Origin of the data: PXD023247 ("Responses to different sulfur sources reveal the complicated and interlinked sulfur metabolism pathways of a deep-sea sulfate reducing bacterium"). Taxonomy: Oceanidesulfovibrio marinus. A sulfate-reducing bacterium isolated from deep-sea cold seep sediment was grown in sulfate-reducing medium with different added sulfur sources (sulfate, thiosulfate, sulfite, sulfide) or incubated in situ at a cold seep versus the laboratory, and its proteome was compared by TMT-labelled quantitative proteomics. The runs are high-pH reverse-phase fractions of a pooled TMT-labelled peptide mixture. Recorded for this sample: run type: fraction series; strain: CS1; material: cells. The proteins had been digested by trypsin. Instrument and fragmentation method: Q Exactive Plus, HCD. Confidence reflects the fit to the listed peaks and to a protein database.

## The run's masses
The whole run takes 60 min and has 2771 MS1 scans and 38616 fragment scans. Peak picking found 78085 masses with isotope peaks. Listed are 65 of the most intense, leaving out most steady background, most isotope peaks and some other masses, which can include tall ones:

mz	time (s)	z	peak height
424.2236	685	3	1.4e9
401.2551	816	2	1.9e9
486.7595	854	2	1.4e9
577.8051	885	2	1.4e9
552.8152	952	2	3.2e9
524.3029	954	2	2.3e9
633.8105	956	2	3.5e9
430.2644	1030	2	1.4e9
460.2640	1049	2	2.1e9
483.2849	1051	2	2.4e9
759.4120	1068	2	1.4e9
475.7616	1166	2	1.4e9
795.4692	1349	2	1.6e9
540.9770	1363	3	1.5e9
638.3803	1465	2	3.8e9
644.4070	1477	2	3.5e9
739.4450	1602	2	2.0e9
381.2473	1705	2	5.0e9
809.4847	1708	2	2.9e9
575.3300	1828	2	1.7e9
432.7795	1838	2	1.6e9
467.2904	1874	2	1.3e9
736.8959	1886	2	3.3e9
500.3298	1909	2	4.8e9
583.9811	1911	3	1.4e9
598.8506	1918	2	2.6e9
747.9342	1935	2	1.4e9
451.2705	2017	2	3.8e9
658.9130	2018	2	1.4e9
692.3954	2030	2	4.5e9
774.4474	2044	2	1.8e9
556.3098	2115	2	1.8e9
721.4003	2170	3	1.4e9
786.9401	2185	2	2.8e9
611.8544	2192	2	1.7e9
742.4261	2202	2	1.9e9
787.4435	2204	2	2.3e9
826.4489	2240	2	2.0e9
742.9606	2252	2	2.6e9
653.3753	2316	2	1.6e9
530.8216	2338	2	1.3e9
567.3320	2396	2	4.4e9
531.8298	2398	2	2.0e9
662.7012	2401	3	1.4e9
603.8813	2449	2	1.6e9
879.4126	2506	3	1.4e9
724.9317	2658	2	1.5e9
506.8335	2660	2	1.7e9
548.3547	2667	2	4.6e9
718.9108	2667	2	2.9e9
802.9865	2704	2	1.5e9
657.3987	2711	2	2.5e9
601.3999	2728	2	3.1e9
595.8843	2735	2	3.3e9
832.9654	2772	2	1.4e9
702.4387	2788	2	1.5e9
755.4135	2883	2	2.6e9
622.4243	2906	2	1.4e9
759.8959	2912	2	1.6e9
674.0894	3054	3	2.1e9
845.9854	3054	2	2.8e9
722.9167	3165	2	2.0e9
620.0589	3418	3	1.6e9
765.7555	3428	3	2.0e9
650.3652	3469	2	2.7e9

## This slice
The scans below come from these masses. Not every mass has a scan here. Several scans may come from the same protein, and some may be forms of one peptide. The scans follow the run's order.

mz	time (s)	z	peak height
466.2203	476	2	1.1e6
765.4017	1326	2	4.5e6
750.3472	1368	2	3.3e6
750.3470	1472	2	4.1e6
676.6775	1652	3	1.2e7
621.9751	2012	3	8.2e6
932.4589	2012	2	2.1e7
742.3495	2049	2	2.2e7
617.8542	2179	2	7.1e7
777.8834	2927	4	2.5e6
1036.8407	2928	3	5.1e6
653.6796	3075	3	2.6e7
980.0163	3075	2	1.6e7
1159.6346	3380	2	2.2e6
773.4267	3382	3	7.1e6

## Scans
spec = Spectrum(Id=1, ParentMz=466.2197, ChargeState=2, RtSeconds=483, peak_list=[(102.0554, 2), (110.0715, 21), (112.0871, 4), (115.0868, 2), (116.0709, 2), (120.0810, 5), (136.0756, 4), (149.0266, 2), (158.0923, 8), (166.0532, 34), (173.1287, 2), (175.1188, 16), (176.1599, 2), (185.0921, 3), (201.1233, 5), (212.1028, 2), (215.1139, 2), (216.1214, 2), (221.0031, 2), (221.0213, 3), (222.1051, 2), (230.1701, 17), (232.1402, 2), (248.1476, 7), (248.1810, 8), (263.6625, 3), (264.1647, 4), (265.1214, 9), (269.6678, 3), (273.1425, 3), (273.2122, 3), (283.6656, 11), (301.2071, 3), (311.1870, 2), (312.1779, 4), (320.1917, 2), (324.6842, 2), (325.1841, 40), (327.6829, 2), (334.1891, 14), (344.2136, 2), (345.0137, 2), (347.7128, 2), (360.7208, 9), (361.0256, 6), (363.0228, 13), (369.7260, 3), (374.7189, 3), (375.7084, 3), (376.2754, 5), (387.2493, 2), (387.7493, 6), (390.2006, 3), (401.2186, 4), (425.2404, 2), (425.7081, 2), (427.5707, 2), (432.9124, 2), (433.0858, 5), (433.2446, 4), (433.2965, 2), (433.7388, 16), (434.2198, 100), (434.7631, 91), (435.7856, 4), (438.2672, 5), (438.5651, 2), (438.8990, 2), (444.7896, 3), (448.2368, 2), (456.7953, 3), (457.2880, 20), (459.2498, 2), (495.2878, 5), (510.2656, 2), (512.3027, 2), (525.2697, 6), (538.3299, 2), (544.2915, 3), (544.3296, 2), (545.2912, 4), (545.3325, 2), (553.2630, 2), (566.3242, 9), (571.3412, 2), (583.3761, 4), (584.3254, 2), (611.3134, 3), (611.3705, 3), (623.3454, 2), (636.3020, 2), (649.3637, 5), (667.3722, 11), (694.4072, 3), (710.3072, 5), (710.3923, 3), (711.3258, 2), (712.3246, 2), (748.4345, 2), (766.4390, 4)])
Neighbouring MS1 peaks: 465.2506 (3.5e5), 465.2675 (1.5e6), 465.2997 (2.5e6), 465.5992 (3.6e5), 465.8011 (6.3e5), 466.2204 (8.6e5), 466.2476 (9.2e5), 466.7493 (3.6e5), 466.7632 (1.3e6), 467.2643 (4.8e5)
Interpreted peaks: none made
Matches: no reliable match

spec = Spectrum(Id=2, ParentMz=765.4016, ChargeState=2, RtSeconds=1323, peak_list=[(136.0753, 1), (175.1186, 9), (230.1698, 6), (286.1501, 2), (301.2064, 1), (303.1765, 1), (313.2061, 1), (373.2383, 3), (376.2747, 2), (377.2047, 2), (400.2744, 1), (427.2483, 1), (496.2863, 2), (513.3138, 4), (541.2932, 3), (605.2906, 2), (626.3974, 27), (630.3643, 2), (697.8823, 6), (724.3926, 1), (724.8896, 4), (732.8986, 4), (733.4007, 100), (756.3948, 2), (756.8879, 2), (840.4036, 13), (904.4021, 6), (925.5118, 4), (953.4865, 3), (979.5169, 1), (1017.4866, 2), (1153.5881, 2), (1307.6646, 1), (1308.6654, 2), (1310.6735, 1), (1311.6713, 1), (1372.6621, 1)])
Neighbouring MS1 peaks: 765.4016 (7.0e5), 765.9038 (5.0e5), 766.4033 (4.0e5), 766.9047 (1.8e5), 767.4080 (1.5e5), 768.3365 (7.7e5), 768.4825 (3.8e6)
Interpreted peaks: y1 +R = 175.1186, y2 +Q = 303.1765, y4 +PI = 513.3138, y5 +L = 626.3974, y8 +PSD = 925.5118, y10 +NN = 1153.5881, b1 +[+229.1629]-M[+15.9949] = 377.2047, b3 +NN = 605.2906, b6 +PSD = 904.4021, b7 +L = 1017.4866, y2-NH3 = 286.1501, y4-NH3 = 496.2863, y6-NH3 = 724.3926, b2-CH4SO = 427.2483, b3-CH4SO = 541.2932, b6-CH4SO = 840.4036, b7-CH4SO = 953.4865, p-CH4SO(2+) = 733.4007, p-H2O(2+) = 756.3948, p-NH3(2+) = 756.8879, cleaved tag = 230.1698
Matches:
  [+229.1629]-M[+15.9949]NNPSDLPIQR	0.99

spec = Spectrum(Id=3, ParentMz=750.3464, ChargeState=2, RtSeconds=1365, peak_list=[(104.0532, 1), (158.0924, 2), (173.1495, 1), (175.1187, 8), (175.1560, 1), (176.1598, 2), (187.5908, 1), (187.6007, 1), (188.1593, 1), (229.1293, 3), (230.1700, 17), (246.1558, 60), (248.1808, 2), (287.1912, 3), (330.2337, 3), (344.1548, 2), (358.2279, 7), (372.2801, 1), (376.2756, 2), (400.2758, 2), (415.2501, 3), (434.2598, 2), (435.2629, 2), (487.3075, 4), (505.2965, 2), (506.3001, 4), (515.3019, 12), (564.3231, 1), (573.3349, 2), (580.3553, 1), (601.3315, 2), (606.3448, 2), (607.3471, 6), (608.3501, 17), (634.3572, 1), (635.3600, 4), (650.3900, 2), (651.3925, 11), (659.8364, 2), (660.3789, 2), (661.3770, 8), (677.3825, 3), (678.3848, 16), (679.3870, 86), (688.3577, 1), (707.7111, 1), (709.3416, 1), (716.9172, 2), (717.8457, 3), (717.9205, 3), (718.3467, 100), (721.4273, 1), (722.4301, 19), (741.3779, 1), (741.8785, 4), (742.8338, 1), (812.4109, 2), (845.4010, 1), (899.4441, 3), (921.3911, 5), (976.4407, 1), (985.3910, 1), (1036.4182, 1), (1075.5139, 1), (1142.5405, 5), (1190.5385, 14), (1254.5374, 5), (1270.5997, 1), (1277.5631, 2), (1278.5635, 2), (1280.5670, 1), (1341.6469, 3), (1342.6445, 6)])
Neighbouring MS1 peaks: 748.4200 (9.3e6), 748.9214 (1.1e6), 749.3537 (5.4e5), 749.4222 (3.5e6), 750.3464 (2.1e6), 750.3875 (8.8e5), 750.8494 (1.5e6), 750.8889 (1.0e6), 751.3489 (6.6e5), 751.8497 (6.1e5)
Interpreted peaks: y1 +R = 175.1187, y2 +A = 246.1558, y8 = 985.3910, b1 +[+229.1629]-G = 287.1912, b2 +L = 400.2758, b3 +D = 515.3019, b9 = 1254.5374, y1-NH3 = 158.0924, y2-NH3 = 229.1293, y3-NH3 = 344.1548, y8-CH4SO = 921.3911, y9-CH4SO = 1036.4182, b6-CH4SO = 845.4010, b7-CH4SO = 976.4407, b8-CH4SO = 1075.5139, b9-CH4SO = 1190.5385, a2 = 372.2801, a3 = 487.3075, p-CH4SO(2+) = 718.3467, imm M = 104.0532, cleaved tag = 230.1700
Matches:
  [+229.1629]-GLDM[+15.9949]SC[+57.0215]MVDAR	0.80
  [+229.1629]-GLDMSC[+57.0215]M[+15.9949]VDAR	0.20

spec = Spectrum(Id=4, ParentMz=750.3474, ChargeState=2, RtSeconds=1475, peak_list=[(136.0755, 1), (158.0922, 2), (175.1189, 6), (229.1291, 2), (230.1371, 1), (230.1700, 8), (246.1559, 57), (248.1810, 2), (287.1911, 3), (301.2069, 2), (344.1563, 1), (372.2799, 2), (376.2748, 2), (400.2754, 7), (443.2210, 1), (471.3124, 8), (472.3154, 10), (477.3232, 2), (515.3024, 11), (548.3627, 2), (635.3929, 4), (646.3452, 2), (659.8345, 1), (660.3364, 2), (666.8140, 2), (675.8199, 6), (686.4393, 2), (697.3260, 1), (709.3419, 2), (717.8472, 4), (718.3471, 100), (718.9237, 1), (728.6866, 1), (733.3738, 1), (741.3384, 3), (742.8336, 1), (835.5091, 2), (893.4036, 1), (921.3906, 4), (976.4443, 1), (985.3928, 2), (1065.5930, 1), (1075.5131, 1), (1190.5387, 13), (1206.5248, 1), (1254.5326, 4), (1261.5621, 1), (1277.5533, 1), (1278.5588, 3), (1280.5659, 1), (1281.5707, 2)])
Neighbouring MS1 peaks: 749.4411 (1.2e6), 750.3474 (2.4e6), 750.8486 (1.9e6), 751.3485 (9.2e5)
Interpreted peaks: y1 +R = 175.1189, y2 +A = 246.1559, y8 = 985.3928, b1 +[+229.1629]-G = 287.1911, b2 +L = 400.2754, b3 +D = 515.3024, b4 +M = 646.3452, b5 +S = 733.3738, b6 +C[+57.0215] = 893.4036, b9 +M[+15.9949]VD = 1254.5326, y1-NH3 = 158.0922, y2-NH3 = 229.1291, y3-NH3 = 344.1563, y4-NH3 = 443.2210, y8-CH4SO = 921.3906, b7-CH4SO = 976.4443, b8-CH4SO = 1075.5131, b9-CH4SO = 1190.5387, a2 = 372.2799, p-CH4SO(2+) = 718.3471, p-H2O(2+) = 741.3384, cleaved tag = 230.1700
Matches:
  [+229.1629]-GLDMSC[+57.0215]M[+15.9949]VDAR	0.99

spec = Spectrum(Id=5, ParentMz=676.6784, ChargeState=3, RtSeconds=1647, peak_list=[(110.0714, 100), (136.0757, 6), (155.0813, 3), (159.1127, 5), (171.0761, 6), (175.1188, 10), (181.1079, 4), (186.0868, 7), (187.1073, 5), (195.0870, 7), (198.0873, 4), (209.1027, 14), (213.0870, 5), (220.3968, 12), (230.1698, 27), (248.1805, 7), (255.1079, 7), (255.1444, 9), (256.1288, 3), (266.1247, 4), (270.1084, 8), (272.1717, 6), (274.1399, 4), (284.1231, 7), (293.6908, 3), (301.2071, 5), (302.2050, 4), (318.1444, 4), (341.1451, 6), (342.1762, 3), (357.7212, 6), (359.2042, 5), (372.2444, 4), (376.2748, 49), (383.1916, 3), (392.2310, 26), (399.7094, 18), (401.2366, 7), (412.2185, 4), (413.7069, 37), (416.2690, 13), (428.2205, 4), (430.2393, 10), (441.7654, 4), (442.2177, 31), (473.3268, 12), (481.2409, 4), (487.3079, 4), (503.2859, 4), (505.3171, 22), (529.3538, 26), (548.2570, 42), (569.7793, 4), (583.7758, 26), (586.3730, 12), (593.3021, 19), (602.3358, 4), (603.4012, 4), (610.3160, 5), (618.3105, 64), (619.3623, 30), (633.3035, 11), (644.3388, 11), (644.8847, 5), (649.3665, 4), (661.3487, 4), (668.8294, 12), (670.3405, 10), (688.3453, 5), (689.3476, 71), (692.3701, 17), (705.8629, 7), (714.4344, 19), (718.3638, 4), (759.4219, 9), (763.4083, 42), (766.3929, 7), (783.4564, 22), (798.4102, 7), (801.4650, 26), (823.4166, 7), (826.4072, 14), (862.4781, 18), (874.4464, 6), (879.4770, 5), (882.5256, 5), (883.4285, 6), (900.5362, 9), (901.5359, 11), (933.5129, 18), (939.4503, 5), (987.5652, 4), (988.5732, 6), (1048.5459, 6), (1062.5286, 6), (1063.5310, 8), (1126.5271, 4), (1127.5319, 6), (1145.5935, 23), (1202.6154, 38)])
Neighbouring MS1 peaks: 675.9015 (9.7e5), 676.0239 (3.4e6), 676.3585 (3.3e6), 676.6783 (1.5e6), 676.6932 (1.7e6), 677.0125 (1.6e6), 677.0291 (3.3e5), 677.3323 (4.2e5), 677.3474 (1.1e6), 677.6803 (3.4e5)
Interpreted peaks: y1 +R = 175.1188, y2 +P = 272.1717, y3 +S = 359.2042, y4 +A = 430.2393, y5 +Y = 593.3021, y6 +V = 692.3701, y7 +A = 763.4083, y8 +V = 862.4781, y9 +A = 933.5129, y10 +D = 1048.5459, y11 +P = 1145.5935, y12 +G = 1202.6154, y13(2+) +H = 670.3405, y14(2+) +A = 705.8629, b1 +[+229.1629]-A = 301.2071, b2 +A = 372.2444, b3 +M = 503.2859, b4 +D = 618.3105, b5 +A = 689.3476, b6 +H = 826.4072, b6(2+) = 413.7069, b7 +G = 883.4285, b7(2+) = 442.2177, b9(2+) +PD = 548.2570, b10(2+) +A = 583.7758, b12(2+) +VA = 668.8294, b13(2+) +V = 718.3638, y2-NH3 = 255.1444, y3-NH3 = 342.1762, a5 = 661.3487, a6 = 798.4102, internal GP = 155.0813, internal AH-CO = 181.1079, internal HG = 195.0870, internal AH = 209.1027, internal PD = 213.0870, internal ASP = 256.1288, internal AHG = 266.1247, internal GPD = 270.1084, internal PDA = 284.1231, internal GPDA = 341.1451, internal PDAV = 383.1916, imm H = 110.0714, imm Y = 136.0757, cleaved tag = 230.1698
Matches:
  [+229.1629]-AAMDAHGPDAVAVYASPR	0.99

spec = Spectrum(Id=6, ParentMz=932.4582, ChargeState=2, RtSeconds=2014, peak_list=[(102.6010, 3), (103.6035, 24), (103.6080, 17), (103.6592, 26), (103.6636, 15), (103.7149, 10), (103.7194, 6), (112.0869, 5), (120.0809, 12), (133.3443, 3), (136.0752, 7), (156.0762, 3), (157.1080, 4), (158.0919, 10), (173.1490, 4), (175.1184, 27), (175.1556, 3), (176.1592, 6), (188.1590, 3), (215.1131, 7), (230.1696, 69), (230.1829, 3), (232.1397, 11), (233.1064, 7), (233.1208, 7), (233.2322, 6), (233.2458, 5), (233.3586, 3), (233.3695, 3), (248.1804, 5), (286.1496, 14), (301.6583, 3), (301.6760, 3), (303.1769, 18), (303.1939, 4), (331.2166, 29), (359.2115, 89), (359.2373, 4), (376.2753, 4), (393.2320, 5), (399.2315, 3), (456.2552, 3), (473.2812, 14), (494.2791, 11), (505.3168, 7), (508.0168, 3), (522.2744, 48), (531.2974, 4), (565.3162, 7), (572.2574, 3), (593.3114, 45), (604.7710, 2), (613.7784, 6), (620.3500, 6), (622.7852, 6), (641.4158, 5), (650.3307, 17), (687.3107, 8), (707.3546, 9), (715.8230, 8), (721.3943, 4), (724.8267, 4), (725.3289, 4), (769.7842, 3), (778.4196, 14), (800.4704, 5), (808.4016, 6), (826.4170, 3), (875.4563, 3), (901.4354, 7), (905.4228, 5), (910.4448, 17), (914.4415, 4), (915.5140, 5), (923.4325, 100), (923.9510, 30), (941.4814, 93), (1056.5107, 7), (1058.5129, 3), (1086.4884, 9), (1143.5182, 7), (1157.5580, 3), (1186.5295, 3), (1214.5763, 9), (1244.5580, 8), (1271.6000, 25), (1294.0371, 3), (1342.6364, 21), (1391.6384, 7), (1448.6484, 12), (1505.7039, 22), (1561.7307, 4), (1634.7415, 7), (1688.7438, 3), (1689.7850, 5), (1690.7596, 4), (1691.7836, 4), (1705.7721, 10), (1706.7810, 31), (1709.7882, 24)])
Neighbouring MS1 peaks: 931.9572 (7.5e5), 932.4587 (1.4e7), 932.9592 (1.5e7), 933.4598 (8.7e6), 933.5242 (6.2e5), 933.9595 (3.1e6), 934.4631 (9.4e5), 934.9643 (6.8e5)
Interpreted peaks: y1 +R = 175.1184, y2 +G = 232.1397, y3 +A = 303.1769, y5 +GI = 473.2812, y6 +F = 620.3500, y7 +T = 721.3943, y8 +G = 778.4196, y9 +Y = 941.4814, y10 +D = 1056.5107, y11 +T = 1157.5580, y12 +G = 1214.5763, y13 +G = 1271.6000, y14 +A = 1342.6364, y15 +Y = 1505.7039, b1 +[+229.1629]-E = 359.2115, b2 +Y = 522.2744, b3 +A = 593.3114, b4 +G = 650.3307, b5 +G = 707.3546, b6 +T = 808.4016, b7 +D = 923.4325, b8 +Y = 1086.4884, b9 +G = 1143.5182, b10 +T = 1244.5580, b11 +F = 1391.6384, b12 +G = 1448.6484, b13 +I = 1561.7307, b15 +AG = 1689.7850, y1-H2O = 157.1080, y1-NH3 = 158.0919, y2-NH3 = 215.1131, y3-NH3 = 286.1496, y4-NH3 = 399.2315, y5-NH3 = 456.2552, b7-H2O = 905.4228, a1 = 331.2166, a2 = 494.2791, a3 = 565.3162, imm R-NH3 = 112.0869, imm F = 120.0809, imm Y = 136.0752, cleaved tag = 230.1696
Matches:
  [+229.1629]-EYAGGTDYGTFGIAGR	0.99

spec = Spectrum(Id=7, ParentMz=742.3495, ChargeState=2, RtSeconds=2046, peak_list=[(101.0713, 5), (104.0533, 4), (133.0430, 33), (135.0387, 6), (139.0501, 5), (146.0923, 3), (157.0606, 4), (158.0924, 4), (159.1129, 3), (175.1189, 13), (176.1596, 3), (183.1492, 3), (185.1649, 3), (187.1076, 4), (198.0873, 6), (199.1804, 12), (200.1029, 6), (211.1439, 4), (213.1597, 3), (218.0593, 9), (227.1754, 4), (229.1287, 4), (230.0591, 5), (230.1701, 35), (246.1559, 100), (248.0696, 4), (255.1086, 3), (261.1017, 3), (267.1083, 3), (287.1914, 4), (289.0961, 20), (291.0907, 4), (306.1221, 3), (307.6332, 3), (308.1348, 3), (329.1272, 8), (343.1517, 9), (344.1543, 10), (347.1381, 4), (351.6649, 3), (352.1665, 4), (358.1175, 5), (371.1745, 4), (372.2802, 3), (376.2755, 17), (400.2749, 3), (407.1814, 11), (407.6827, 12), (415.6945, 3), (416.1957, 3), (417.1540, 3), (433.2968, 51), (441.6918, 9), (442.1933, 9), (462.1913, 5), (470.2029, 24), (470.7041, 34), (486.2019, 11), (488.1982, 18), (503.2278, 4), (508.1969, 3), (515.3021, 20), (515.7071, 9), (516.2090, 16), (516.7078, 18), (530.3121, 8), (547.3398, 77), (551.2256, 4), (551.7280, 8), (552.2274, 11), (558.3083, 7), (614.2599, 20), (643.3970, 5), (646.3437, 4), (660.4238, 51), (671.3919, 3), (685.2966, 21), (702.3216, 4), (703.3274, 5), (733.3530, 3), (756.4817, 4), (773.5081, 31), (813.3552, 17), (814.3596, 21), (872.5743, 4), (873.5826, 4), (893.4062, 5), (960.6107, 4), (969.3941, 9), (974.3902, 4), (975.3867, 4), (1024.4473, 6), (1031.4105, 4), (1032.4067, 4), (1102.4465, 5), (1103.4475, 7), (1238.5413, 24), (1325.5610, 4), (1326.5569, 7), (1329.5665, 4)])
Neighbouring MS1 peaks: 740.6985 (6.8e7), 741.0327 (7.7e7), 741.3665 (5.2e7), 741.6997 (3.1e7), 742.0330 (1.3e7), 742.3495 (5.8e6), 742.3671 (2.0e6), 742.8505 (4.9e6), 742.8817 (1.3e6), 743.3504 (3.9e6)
Relative to scan 4, the neutral mass is about 16.00 Da lighter. The peaks in common include scan 4's b1, b2, b3, b4, b6, y1 and y2. Moved by the same mass: scan 4's b9 to 1238.5413, y8 to 969.3941.
Interpreted peaks: y1 +R = 175.1189, y2 +A = 246.1559, y8 = 969.3941, b1 +[+229.1629]-G = 287.1914, b2 +L = 400.2749, b3 +D = 515.3021, b4 +M = 646.3437, b6 +SC[+57.0215] = 893.4062, b7 +M = 1024.4473, b9 +VD = 1238.5413, y1-NH3 = 158.0924, y2-NH3 = 229.1287, y3-NH3 = 344.1543, a2 = 372.2802, imm M = 104.0533, imm C(cam) = 133.0430, cleaved tag = 230.1701
Matches:
  [+229.1629]-GLDMSC[+57.0215]MVDAR	0.99

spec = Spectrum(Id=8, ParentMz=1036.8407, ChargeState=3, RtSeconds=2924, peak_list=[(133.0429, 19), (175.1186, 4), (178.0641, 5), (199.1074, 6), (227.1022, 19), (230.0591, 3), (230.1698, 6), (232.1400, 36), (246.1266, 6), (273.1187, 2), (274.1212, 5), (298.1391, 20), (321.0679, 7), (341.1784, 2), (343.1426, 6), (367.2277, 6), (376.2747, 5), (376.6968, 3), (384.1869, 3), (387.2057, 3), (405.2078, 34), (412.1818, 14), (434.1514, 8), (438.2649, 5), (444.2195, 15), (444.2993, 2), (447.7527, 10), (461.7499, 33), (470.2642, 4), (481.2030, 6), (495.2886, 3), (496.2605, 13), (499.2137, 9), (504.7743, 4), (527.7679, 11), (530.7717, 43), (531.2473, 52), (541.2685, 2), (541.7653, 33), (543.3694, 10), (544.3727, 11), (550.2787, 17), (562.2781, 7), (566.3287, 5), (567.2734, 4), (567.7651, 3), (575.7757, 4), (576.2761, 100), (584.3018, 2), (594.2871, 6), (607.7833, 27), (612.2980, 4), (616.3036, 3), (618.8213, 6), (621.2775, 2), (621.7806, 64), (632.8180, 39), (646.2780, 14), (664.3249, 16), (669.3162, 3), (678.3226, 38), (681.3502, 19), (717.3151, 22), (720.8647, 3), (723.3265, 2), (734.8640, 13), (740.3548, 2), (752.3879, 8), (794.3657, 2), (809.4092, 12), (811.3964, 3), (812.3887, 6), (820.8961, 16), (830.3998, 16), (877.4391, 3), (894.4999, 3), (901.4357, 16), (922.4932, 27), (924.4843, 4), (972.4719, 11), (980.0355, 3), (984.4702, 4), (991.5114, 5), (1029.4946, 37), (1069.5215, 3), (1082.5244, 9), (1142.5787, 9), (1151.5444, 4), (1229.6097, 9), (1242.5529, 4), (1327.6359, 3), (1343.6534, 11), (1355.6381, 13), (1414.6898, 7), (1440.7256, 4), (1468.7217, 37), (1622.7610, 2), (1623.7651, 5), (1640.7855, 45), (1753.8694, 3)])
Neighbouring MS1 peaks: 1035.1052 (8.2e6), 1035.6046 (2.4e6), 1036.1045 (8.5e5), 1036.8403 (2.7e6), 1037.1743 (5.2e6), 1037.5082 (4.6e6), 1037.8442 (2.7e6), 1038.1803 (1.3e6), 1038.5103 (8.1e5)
Interpreted peaks: y1 +R = 175.1186, y2 +G = 232.1400, y4 +PD = 444.2195, y5 +S = 531.2473, y6 +D = 646.2780, y7 +A = 717.3151, y8 +L = 830.3998, y9 +A = 901.4357, y10 +A = 972.4719, y11 +G = 1029.4946, y12 +L = 1142.5787, y13 +S = 1229.6097, y14 +N = 1343.6534, y15 +A = 1414.6898, y17 +PE = 1640.7855, y17(2+) = 820.8961, y18 +L = 1753.8694, y18(2+) = 877.4391, b1 +[+229.1629]-H = 367.2277, b2 +A = 438.2649, b3 +G = 495.2886, b4 +A = 566.3287, b5 +D = 681.3502, b5(2+) = 341.1784, b6 +A = 752.3879, b6(2+) = 376.6968, b7 +G = 809.4092, b7(2+) = 405.2078, b8 +L = 922.4932, b8(2+) = 461.7499, b9 +C[+57.0215] = 1082.5244, b9(2+) = 541.7653, b10 +C[+57.0215] = 1242.5529, b10(2+) = 621.7806, b11 +L = 1355.6381, b11(2+) = 678.3226, b12 +L = 1468.7217, b12(2+) = 734.8640, y8-H2O = 812.3887, y17-H2O = 1622.7610, y17-NH3 = 1623.7651, b11-H2O(2+) = 669.3162, a8 = 894.4999, a11 = 1327.6359, a12 = 1440.7256, internal PE-CO = 199.1074, internal PE = 227.1022, internal LC[+57.0215]-CO = 246.1266, internal ANS = 273.1187, internal LC[+57.0215] = 274.1212, internal PEA = 298.1391, internal C[+57.0215]C[+57.0215] = 321.0679, internal C[+57.0215]LL = 387.2057, internal PEAN = 412.1818, internal LC[+57.0215]C[+57.0215] = 434.1514, internal PEANS = 499.2137, internal PEANSL = 612.2980, imm C(cam) = 133.0429, cleaved tag = 230.1698
Matches:
  [+229.1629]-HAGADAGLC[+57.0215]C[+57.0215]LLPEANSLGAALADSPDGR	0.99

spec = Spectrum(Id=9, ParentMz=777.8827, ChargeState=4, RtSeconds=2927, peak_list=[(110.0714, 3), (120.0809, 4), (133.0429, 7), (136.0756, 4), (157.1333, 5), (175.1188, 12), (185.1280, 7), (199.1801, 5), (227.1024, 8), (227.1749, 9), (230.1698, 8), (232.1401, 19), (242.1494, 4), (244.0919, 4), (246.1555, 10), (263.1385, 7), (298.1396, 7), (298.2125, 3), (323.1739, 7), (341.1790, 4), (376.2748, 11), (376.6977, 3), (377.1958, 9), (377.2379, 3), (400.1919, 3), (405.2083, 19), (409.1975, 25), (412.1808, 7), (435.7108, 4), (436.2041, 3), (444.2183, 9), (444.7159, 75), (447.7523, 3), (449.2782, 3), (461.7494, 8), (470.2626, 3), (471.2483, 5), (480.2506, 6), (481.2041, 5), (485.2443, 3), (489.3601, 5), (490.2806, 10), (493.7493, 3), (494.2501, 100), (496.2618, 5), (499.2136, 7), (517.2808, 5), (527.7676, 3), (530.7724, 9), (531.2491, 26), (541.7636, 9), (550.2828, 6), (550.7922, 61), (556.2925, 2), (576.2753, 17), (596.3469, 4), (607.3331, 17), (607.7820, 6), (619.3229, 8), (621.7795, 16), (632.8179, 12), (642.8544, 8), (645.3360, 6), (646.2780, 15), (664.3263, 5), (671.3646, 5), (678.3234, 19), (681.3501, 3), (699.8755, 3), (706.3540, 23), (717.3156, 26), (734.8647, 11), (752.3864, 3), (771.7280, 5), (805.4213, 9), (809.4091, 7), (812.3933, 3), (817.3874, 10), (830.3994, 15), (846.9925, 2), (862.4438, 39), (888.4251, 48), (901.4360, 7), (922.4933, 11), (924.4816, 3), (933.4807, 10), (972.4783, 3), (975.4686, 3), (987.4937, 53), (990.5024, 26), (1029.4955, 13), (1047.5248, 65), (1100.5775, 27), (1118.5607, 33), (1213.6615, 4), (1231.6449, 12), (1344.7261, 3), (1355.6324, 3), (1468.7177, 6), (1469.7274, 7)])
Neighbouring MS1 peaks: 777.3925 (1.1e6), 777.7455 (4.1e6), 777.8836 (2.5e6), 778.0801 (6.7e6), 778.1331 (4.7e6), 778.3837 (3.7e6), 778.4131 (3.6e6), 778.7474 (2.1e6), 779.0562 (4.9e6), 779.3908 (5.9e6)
The same neutral mass as scan 8, at another charge and at about the same time. The peaks in common include scan 8's y4, y5, y6, y7, y8, y9, y10 and y11.
Interpreted peaks: y1 +R = 175.1188, y2 +G = 232.1401, y4 +PD = 444.2183, y5 +S = 531.2491, y6 +D = 646.2780, y7 +A = 717.3156, y8 +L = 830.3994, y9 +A = 901.4360, y10 +A = 972.4783, y11 +G = 1029.4955, b5 = 681.3501, b5(2+) = 341.1790, b6 +A = 752.3864, b6(2+) = 376.6977, b7 +G = 809.4091, b7(2+) = 405.2083, b8 +L = 922.4933, b8(2+) = 461.7494, b9(2+) +C[+57.0215] = 541.7636, b10(2+) +C[+57.0215] = 621.7795, b11 +L = 1355.6324, b11(2+) = 678.3234, b12 +L = 1468.7177, b12(2+) = 734.8647, y8-H2O = 812.3933, internal AGL = 242.1494, internal GAD = 244.0919, internal PEA = 298.1396, internal PEAN = 412.1808, internal PEANS = 499.2136, imm H = 110.0714, imm C(cam) = 133.0429, cleaved tag = 230.1698, b12 M+1 = 1469.7274
Matches:
  [+229.1629]-HAGADAGLC[+57.0215]C[+57.0215]LLPEANSLGAALADSPDGR	0.99
Probable co-eluting peptide: [+229.1629]-ESAQGDAVLLAGGAGVSELMAR/3 at m/z 777.75, with y2 = 246.1555, y3 = 377.1958, y4 = 490.2806, b3 = 517.2808, y5 = 619.3229, b4 = 645.3360, y6 = 706.3540, y7 = 805.4213, b6 = 817.3874, y8 = 862.4438, b7 = 888.4251, y9 = 933.4807, b8 = 987.4937, y10 = 990.5024, y11 = 1047.5248, b9 = 1100.5775, y12 = 1118.5607, b10 = 1213.6615, y13 = 1231.6449, y14 = 1344.7261

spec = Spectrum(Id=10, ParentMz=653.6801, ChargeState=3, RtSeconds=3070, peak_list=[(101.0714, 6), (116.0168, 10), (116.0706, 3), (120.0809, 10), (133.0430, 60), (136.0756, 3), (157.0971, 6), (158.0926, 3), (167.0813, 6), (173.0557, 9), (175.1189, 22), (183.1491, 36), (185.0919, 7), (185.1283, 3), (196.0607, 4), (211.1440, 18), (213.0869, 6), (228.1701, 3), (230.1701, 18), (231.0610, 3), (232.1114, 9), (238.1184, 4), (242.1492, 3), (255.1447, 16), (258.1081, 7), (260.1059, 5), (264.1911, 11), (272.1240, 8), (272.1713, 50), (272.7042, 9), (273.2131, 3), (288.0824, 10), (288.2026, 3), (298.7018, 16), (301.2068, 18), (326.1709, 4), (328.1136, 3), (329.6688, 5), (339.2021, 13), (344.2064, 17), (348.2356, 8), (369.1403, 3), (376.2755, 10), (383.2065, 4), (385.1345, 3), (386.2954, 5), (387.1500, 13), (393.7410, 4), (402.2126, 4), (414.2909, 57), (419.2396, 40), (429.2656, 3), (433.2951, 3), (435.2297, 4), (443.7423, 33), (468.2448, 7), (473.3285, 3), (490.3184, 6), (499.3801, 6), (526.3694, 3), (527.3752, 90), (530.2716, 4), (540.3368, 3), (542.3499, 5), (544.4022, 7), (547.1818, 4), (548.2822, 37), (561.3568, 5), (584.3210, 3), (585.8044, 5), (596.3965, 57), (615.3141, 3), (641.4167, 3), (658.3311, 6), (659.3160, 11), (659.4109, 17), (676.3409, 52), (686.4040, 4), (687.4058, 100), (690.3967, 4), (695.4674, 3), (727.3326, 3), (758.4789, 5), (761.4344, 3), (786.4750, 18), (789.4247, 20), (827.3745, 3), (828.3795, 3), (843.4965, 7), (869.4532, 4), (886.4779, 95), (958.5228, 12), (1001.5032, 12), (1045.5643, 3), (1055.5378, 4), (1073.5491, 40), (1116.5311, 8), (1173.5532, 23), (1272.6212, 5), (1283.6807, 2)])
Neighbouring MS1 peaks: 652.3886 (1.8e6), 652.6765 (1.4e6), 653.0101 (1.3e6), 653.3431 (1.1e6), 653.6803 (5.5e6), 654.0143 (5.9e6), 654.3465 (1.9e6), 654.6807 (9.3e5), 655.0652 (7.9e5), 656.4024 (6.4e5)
Interpreted peaks: y1 +R = 175.1189, y2 +P = 272.1713, y3 +F = 419.2396, y4 +E = 548.2822, y5 +Q = 676.3409, y6 +L = 789.4247, y7 +P = 886.4779, y7(2+) = 443.7423, y8 +D = 1001.5032, y9 +D = 1116.5311, y10 +G = 1173.5532, y11 +V = 1272.6212, b1 +[+229.1629]-A = 301.2068, b2 +L = 414.2909, b3 +L = 527.3752, b4 +C[+57.0215] = 687.4058, b5 +V = 786.4750, b6 +G = 843.4965, b7 +D = 958.5228, b8 +D = 1073.5491, b10 +PL = 1283.6807, y1-NH3 = 158.0926, y2-NH3 = 255.1447, y3-NH3 = 402.2126, y4-H2O = 530.2716, y5-H2O = 658.3311, y5-NH3 = 659.3160, y5-H2O(2+) = 329.6688, y7-NH3 = 869.4532, y7-NH3(2+) = 435.2297, b8-H2O = 1055.5378, a1 = 273.2131, a2 = 386.2954, a3 = 499.3801, a4 = 659.4109, a5 = 758.4789, internal VG = 157.0971, internal GD = 173.0557, internal PL-CO = 183.1491, internal DP-CO = 185.0919, internal PL = 211.1440, internal DP = 213.0869, internal DD = 231.0610, internal C[+57.0215]V-CO = 232.1114, internal LQ = 242.1492, internal QE = 258.1081, internal C[+57.0215]V = 260.1059, internal VGD = 272.1240, internal GDD = 288.0824, internal DPL = 326.1709, internal DDP = 328.1136, internal PLQ = 339.2021, internal GDDP = 385.1345, internal VGDD = 387.1500, internal PLQE = 468.2448, internal PLQEF = 615.3141, imm Q = 101.0714, imm F = 120.0809, imm C(cam) = 133.0430, cleaved tag = 230.1701
Matches:
  [+229.1629]-ALLC[+57.0215]VGDDPLQEFPR	0.99

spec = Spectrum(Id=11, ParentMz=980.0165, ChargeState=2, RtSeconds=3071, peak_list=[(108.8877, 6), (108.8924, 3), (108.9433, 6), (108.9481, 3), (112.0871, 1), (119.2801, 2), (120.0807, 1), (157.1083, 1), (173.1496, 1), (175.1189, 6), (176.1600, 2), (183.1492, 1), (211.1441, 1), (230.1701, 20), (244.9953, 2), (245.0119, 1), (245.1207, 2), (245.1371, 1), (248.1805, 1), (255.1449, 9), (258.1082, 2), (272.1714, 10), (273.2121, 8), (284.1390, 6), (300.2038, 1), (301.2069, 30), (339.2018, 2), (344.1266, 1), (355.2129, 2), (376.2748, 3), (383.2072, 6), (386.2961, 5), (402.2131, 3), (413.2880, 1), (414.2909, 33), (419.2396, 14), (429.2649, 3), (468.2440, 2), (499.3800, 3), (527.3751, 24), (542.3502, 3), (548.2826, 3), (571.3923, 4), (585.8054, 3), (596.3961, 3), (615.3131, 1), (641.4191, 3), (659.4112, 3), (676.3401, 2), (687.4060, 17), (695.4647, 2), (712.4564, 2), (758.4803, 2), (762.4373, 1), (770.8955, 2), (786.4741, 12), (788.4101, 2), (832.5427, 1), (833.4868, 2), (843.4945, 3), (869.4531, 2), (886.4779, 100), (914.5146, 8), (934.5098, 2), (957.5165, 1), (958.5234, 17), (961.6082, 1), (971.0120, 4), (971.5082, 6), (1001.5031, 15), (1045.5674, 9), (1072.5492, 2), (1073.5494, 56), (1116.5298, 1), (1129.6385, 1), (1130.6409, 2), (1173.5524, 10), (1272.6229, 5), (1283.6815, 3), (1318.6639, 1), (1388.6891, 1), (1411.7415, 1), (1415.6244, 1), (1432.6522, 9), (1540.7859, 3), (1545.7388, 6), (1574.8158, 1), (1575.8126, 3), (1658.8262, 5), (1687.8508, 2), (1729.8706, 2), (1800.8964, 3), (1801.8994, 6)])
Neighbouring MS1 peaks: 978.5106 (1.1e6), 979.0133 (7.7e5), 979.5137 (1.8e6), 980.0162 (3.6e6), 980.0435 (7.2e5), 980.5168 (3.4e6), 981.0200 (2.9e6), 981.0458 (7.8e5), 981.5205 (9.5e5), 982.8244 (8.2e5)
The same neutral mass as scan 10, in a different charge state and at about the same time. The peaks in common include that scan's y3, y4, y5, y7, y8, y9, y10 and y11.
Interpreted peaks: y1 +R = 175.1189, y2 +P = 272.1714, y3 +F = 419.2396, y4 +E = 548.2826, y5 +Q = 676.3401, y7 +PL = 886.4779, y8 +D = 1001.5031, y9 +D = 1116.5298, y10 +G = 1173.5524, y11 +V = 1272.6229, y12 +C[+57.0215] = 1432.6522, y13 +L = 1545.7388, y14 +L = 1658.8262, b1 +[+229.1629]-A = 301.2069, b2 +L = 414.2909, b3 +L = 527.3751, b4 +C[+57.0215] = 687.4060, b5 +V = 786.4741, b6 +G = 843.4945, b7 +D = 958.5234, b8 +D = 1073.5494, b10 +PL = 1283.6815, b11 +Q = 1411.7415, b12 +E = 1540.7859, b13 +F = 1687.8508, y1-H2O = 157.1083, y2-NH3 = 255.1449, y3-NH3 = 402.2131, y7-NH3 = 869.4531, y12-NH3 = 1415.6244, a1 = 273.2121, a2 = 386.2961, a3 = 499.3800, a4 = 659.4112, a5 = 758.4803, p-H2O(2+) = 971.0120, p-NH3(2+) = 971.5082, internal PL-CO = 183.1492, internal PL = 211.1441, internal QE = 258.1082, internal PLQ = 339.2018, internal PLQE = 468.2440, internal PLQEF = 615.3131, imm R-NH3 = 112.0871, imm F = 120.0807, cleaved tag = 230.1701
Matches:
  [+229.1629]-ALLC[+57.0215]VGDDPLQEFPR	0.99
Probable co-eluting peptide: [+229.1629]-AQLVASDPDFDIAVLR/2 at m/z 980.05, with b2 = 429.2649, b3 = 542.3502, y5 = 571.3923, b4 = 641.4191, b5 = 712.4564, y7 = 833.4868, b7 = 914.5146, y9 = 1045.5674, y12 = 1318.6639, b11 = 1388.6891

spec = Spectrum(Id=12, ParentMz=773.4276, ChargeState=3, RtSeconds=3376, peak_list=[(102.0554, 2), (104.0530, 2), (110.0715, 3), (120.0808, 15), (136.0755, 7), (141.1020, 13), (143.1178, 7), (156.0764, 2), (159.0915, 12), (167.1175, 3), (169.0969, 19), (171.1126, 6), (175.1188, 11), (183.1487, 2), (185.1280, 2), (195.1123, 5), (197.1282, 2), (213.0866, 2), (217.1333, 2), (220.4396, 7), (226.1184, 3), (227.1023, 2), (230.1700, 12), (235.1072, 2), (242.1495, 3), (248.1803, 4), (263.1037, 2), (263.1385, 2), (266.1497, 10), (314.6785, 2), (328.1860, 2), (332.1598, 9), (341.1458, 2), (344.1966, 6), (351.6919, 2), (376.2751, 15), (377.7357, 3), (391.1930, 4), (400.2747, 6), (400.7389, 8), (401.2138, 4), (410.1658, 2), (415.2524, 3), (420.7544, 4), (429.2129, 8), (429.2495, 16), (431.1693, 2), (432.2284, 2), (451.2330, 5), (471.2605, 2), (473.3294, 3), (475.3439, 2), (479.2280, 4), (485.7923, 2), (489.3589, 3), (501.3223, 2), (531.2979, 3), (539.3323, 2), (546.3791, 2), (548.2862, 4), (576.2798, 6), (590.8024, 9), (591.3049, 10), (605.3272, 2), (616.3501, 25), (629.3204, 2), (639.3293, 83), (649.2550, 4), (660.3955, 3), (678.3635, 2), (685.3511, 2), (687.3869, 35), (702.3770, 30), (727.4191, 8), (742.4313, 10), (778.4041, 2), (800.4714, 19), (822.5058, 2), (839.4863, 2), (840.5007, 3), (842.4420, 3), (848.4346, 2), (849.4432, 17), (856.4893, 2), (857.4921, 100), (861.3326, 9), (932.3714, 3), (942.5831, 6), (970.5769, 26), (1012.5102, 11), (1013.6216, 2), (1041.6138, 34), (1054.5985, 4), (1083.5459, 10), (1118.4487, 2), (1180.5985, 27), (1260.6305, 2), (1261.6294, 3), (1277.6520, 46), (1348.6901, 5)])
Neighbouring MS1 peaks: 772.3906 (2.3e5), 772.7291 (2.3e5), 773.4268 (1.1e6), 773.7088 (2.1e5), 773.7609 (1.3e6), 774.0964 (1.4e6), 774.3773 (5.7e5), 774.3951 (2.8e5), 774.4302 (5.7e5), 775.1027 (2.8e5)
Interpreted peaks: y1 +R = 175.1188, y3 +SE = 391.1930, y5 +TI = 605.3272, y6 +P = 702.3770, y6(2+) = 351.6919, y7 +F = 849.4432, y8 +Y = 1012.5102, y9 +A = 1083.5459, y10 +P = 1180.5985, y10(2+) = 590.8024, y11 +P = 1277.6520, y11(2+) = 639.3293, y12 +A = 1348.6901, b2 +[+229.1629]-GL = 400.2747, b3 +T = 501.3223, b4 +D = 616.3501, b5 +A = 687.3869, b6 +L = 800.4714, b7 +G = 857.4921, b8 +I = 970.5769, b9 +A = 1041.6138, y6-NH3 = 685.3511, y11-NH3 = 1260.6305, b7-H2O = 839.4863, a3 = 473.3294, a8 = 942.5831, a9 = 1013.6216, internal AP-CO = 141.1020, internal LG-CO = 143.1178, internal PP-CO = 167.1175, internal AP = 169.0969, internal LG = 171.1126, internal AL = 185.1280, internal PP = 195.1123, internal AY = 235.1072, internal ALG = 242.1495, internal APP = 266.1497, internal PAY = 332.1598, internal PPAY = 429.2129, internal PAYF = 479.2280, internal PPAYF = 576.2798, imm E = 102.0554, imm F = 120.0808, imm Y = 136.0755, cleaved tag = 230.1700, y10(2+) M+1 = 591.3049, y11-NH3 M+1 = 1261.6294
Matches:
  [+229.1629]-GLTDALGIAPPAYFPTISER	0.99

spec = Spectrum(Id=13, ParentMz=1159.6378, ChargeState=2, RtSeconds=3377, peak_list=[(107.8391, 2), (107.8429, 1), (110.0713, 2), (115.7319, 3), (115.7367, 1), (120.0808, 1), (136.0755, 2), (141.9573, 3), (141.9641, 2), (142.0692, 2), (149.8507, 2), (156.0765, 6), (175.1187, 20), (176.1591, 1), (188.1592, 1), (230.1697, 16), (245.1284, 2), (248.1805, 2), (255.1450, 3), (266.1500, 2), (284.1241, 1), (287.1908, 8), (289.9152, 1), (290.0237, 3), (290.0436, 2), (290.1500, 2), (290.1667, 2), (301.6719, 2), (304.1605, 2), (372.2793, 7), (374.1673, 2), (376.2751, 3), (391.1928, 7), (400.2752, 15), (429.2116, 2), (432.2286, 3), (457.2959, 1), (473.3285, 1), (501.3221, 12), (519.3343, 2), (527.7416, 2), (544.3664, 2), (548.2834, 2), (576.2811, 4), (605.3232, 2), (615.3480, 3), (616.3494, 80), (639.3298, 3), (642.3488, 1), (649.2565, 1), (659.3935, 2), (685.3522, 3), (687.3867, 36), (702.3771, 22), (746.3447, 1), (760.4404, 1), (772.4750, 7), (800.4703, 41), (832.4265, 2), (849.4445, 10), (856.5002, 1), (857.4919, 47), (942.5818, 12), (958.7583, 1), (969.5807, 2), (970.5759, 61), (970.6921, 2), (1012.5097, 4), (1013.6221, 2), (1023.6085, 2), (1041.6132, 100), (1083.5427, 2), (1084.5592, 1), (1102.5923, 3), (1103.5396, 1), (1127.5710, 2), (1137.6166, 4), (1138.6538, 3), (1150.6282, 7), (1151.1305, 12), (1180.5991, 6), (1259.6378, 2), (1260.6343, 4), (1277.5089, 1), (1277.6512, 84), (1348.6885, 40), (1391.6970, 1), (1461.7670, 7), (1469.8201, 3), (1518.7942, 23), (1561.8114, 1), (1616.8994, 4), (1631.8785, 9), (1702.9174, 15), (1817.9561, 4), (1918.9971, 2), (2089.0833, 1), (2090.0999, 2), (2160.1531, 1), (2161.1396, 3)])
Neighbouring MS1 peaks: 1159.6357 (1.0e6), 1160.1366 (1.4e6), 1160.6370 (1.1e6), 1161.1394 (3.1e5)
The same neutral mass as scan 12, in a different charge state and at about the same time. Shared peaks include scan 12's y6, y7, y8, y9, y10, y11, y11(2+) and y12.
Interpreted peaks: y1 +R = 175.1187, y2 +E = 304.1605, y3 +S = 391.1928, y5 +TI = 605.3232, y6 +P = 702.3771, y7 +F = 849.4445, y8 +Y = 1012.5097, y9 +A = 1083.5427, y10 +P = 1180.5991, y11 +P = 1277.6512, y11(2+) = 639.3298, y12 +A = 1348.6885, y13 +I = 1461.7670, y14 +G = 1518.7942, y15 +L = 1631.8785, y16 +A = 1702.9174, y17 +D = 1817.9561, y18 +T = 1918.9971, b1 +[+229.1629]-G = 287.1908, b2 +L = 400.2752, b3 +T = 501.3221, b4 +D = 616.3494, b5 +A = 687.3867, b6 +L = 800.4703, b7 +G = 857.4919, b8 +I = 970.5759, b9 +A = 1041.6132, b13 = 1469.8201, b14 +F = 1616.8994, y3-NH3 = 374.1673, y6-NH3 = 685.3522, y7-NH3 = 832.4265, y11-H2O = 1259.6378, y11-NH3 = 1260.6343, b9-H2O = 1023.6085, a2 = 372.2793, a3 = 473.3285, a5 = 659.3935, a6 = 772.4750, a8 = 942.5818, a9 = 1013.6221, p-H2O(2+) = 1150.6282, internal FP = 245.1284, internal APP = 266.1500, internal PPAY = 429.2116, internal PPAYF = 576.2811, imm F = 120.0808, imm Y = 136.0755, cleaved tag = 230.1697, p-H2O(2+) M+1 = 1151.1305
Matches:
  [+229.1629]-GLTDALGIAPPAYFPTISER	0.99

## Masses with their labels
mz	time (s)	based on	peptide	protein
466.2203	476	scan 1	unknown	-
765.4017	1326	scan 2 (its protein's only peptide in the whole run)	[+229.1629]-M[+15.9949]NNPSDLPIQR	HTH marR-type domain-containing protein (A0A6P1ZCS6) (rests on one peptide)
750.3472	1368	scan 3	[+229.1629]-GLDM[+15.9949]SC[+57.0215]MVDAR (site uncertain)	nuoG
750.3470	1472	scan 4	[+229.1629]-GLDMSC[+57.0215]M[+15.9949]VDAR	nuoG
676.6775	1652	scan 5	[+229.1629]-AAMDAHGPDAVAVYASPR	nuoG
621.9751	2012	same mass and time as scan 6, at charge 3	[+229.1629]-EYAGGTDYGTFGIAGR	nuoG
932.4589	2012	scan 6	[+229.1629]-EYAGGTDYGTFGIAGR	nuoG
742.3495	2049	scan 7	[+229.1629]-GLDMSC[+57.0215]MVDAR	nuoG
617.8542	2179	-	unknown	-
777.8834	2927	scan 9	[+229.1629]-HAGADAGLC[+57.0215]C[+57.0215]LLPEANSLGAALADSPDGR	nuoG
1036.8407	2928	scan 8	[+229.1629]-HAGADAGLC[+57.0215]C[+57.0215]LLPEANSLGAALADSPDGR	nuoG
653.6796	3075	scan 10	[+229.1629]-ALLC[+57.0215]VGDDPLQEFPR	nuoG
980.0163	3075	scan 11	[+229.1629]-ALLC[+57.0215]VGDDPLQEFPR	nuoG
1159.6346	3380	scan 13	[+229.1629]-GLTDALGIAPPAYFPTISER	nuoG
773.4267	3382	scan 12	[+229.1629]-GLTDALGIAPPAYFPTISER	nuoG

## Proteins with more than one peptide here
- Scans 3, 4, 5, 6, 7, 8, 9, 10, 11, 12 and 13: 6 peptides of NADH-quinone oxidoreductase (nuoG, A0ABX6NFY8). These scans cover residues 60-70, 161-176, 301-318, 329-348, 514-542 and 558-572 of its 850 residues.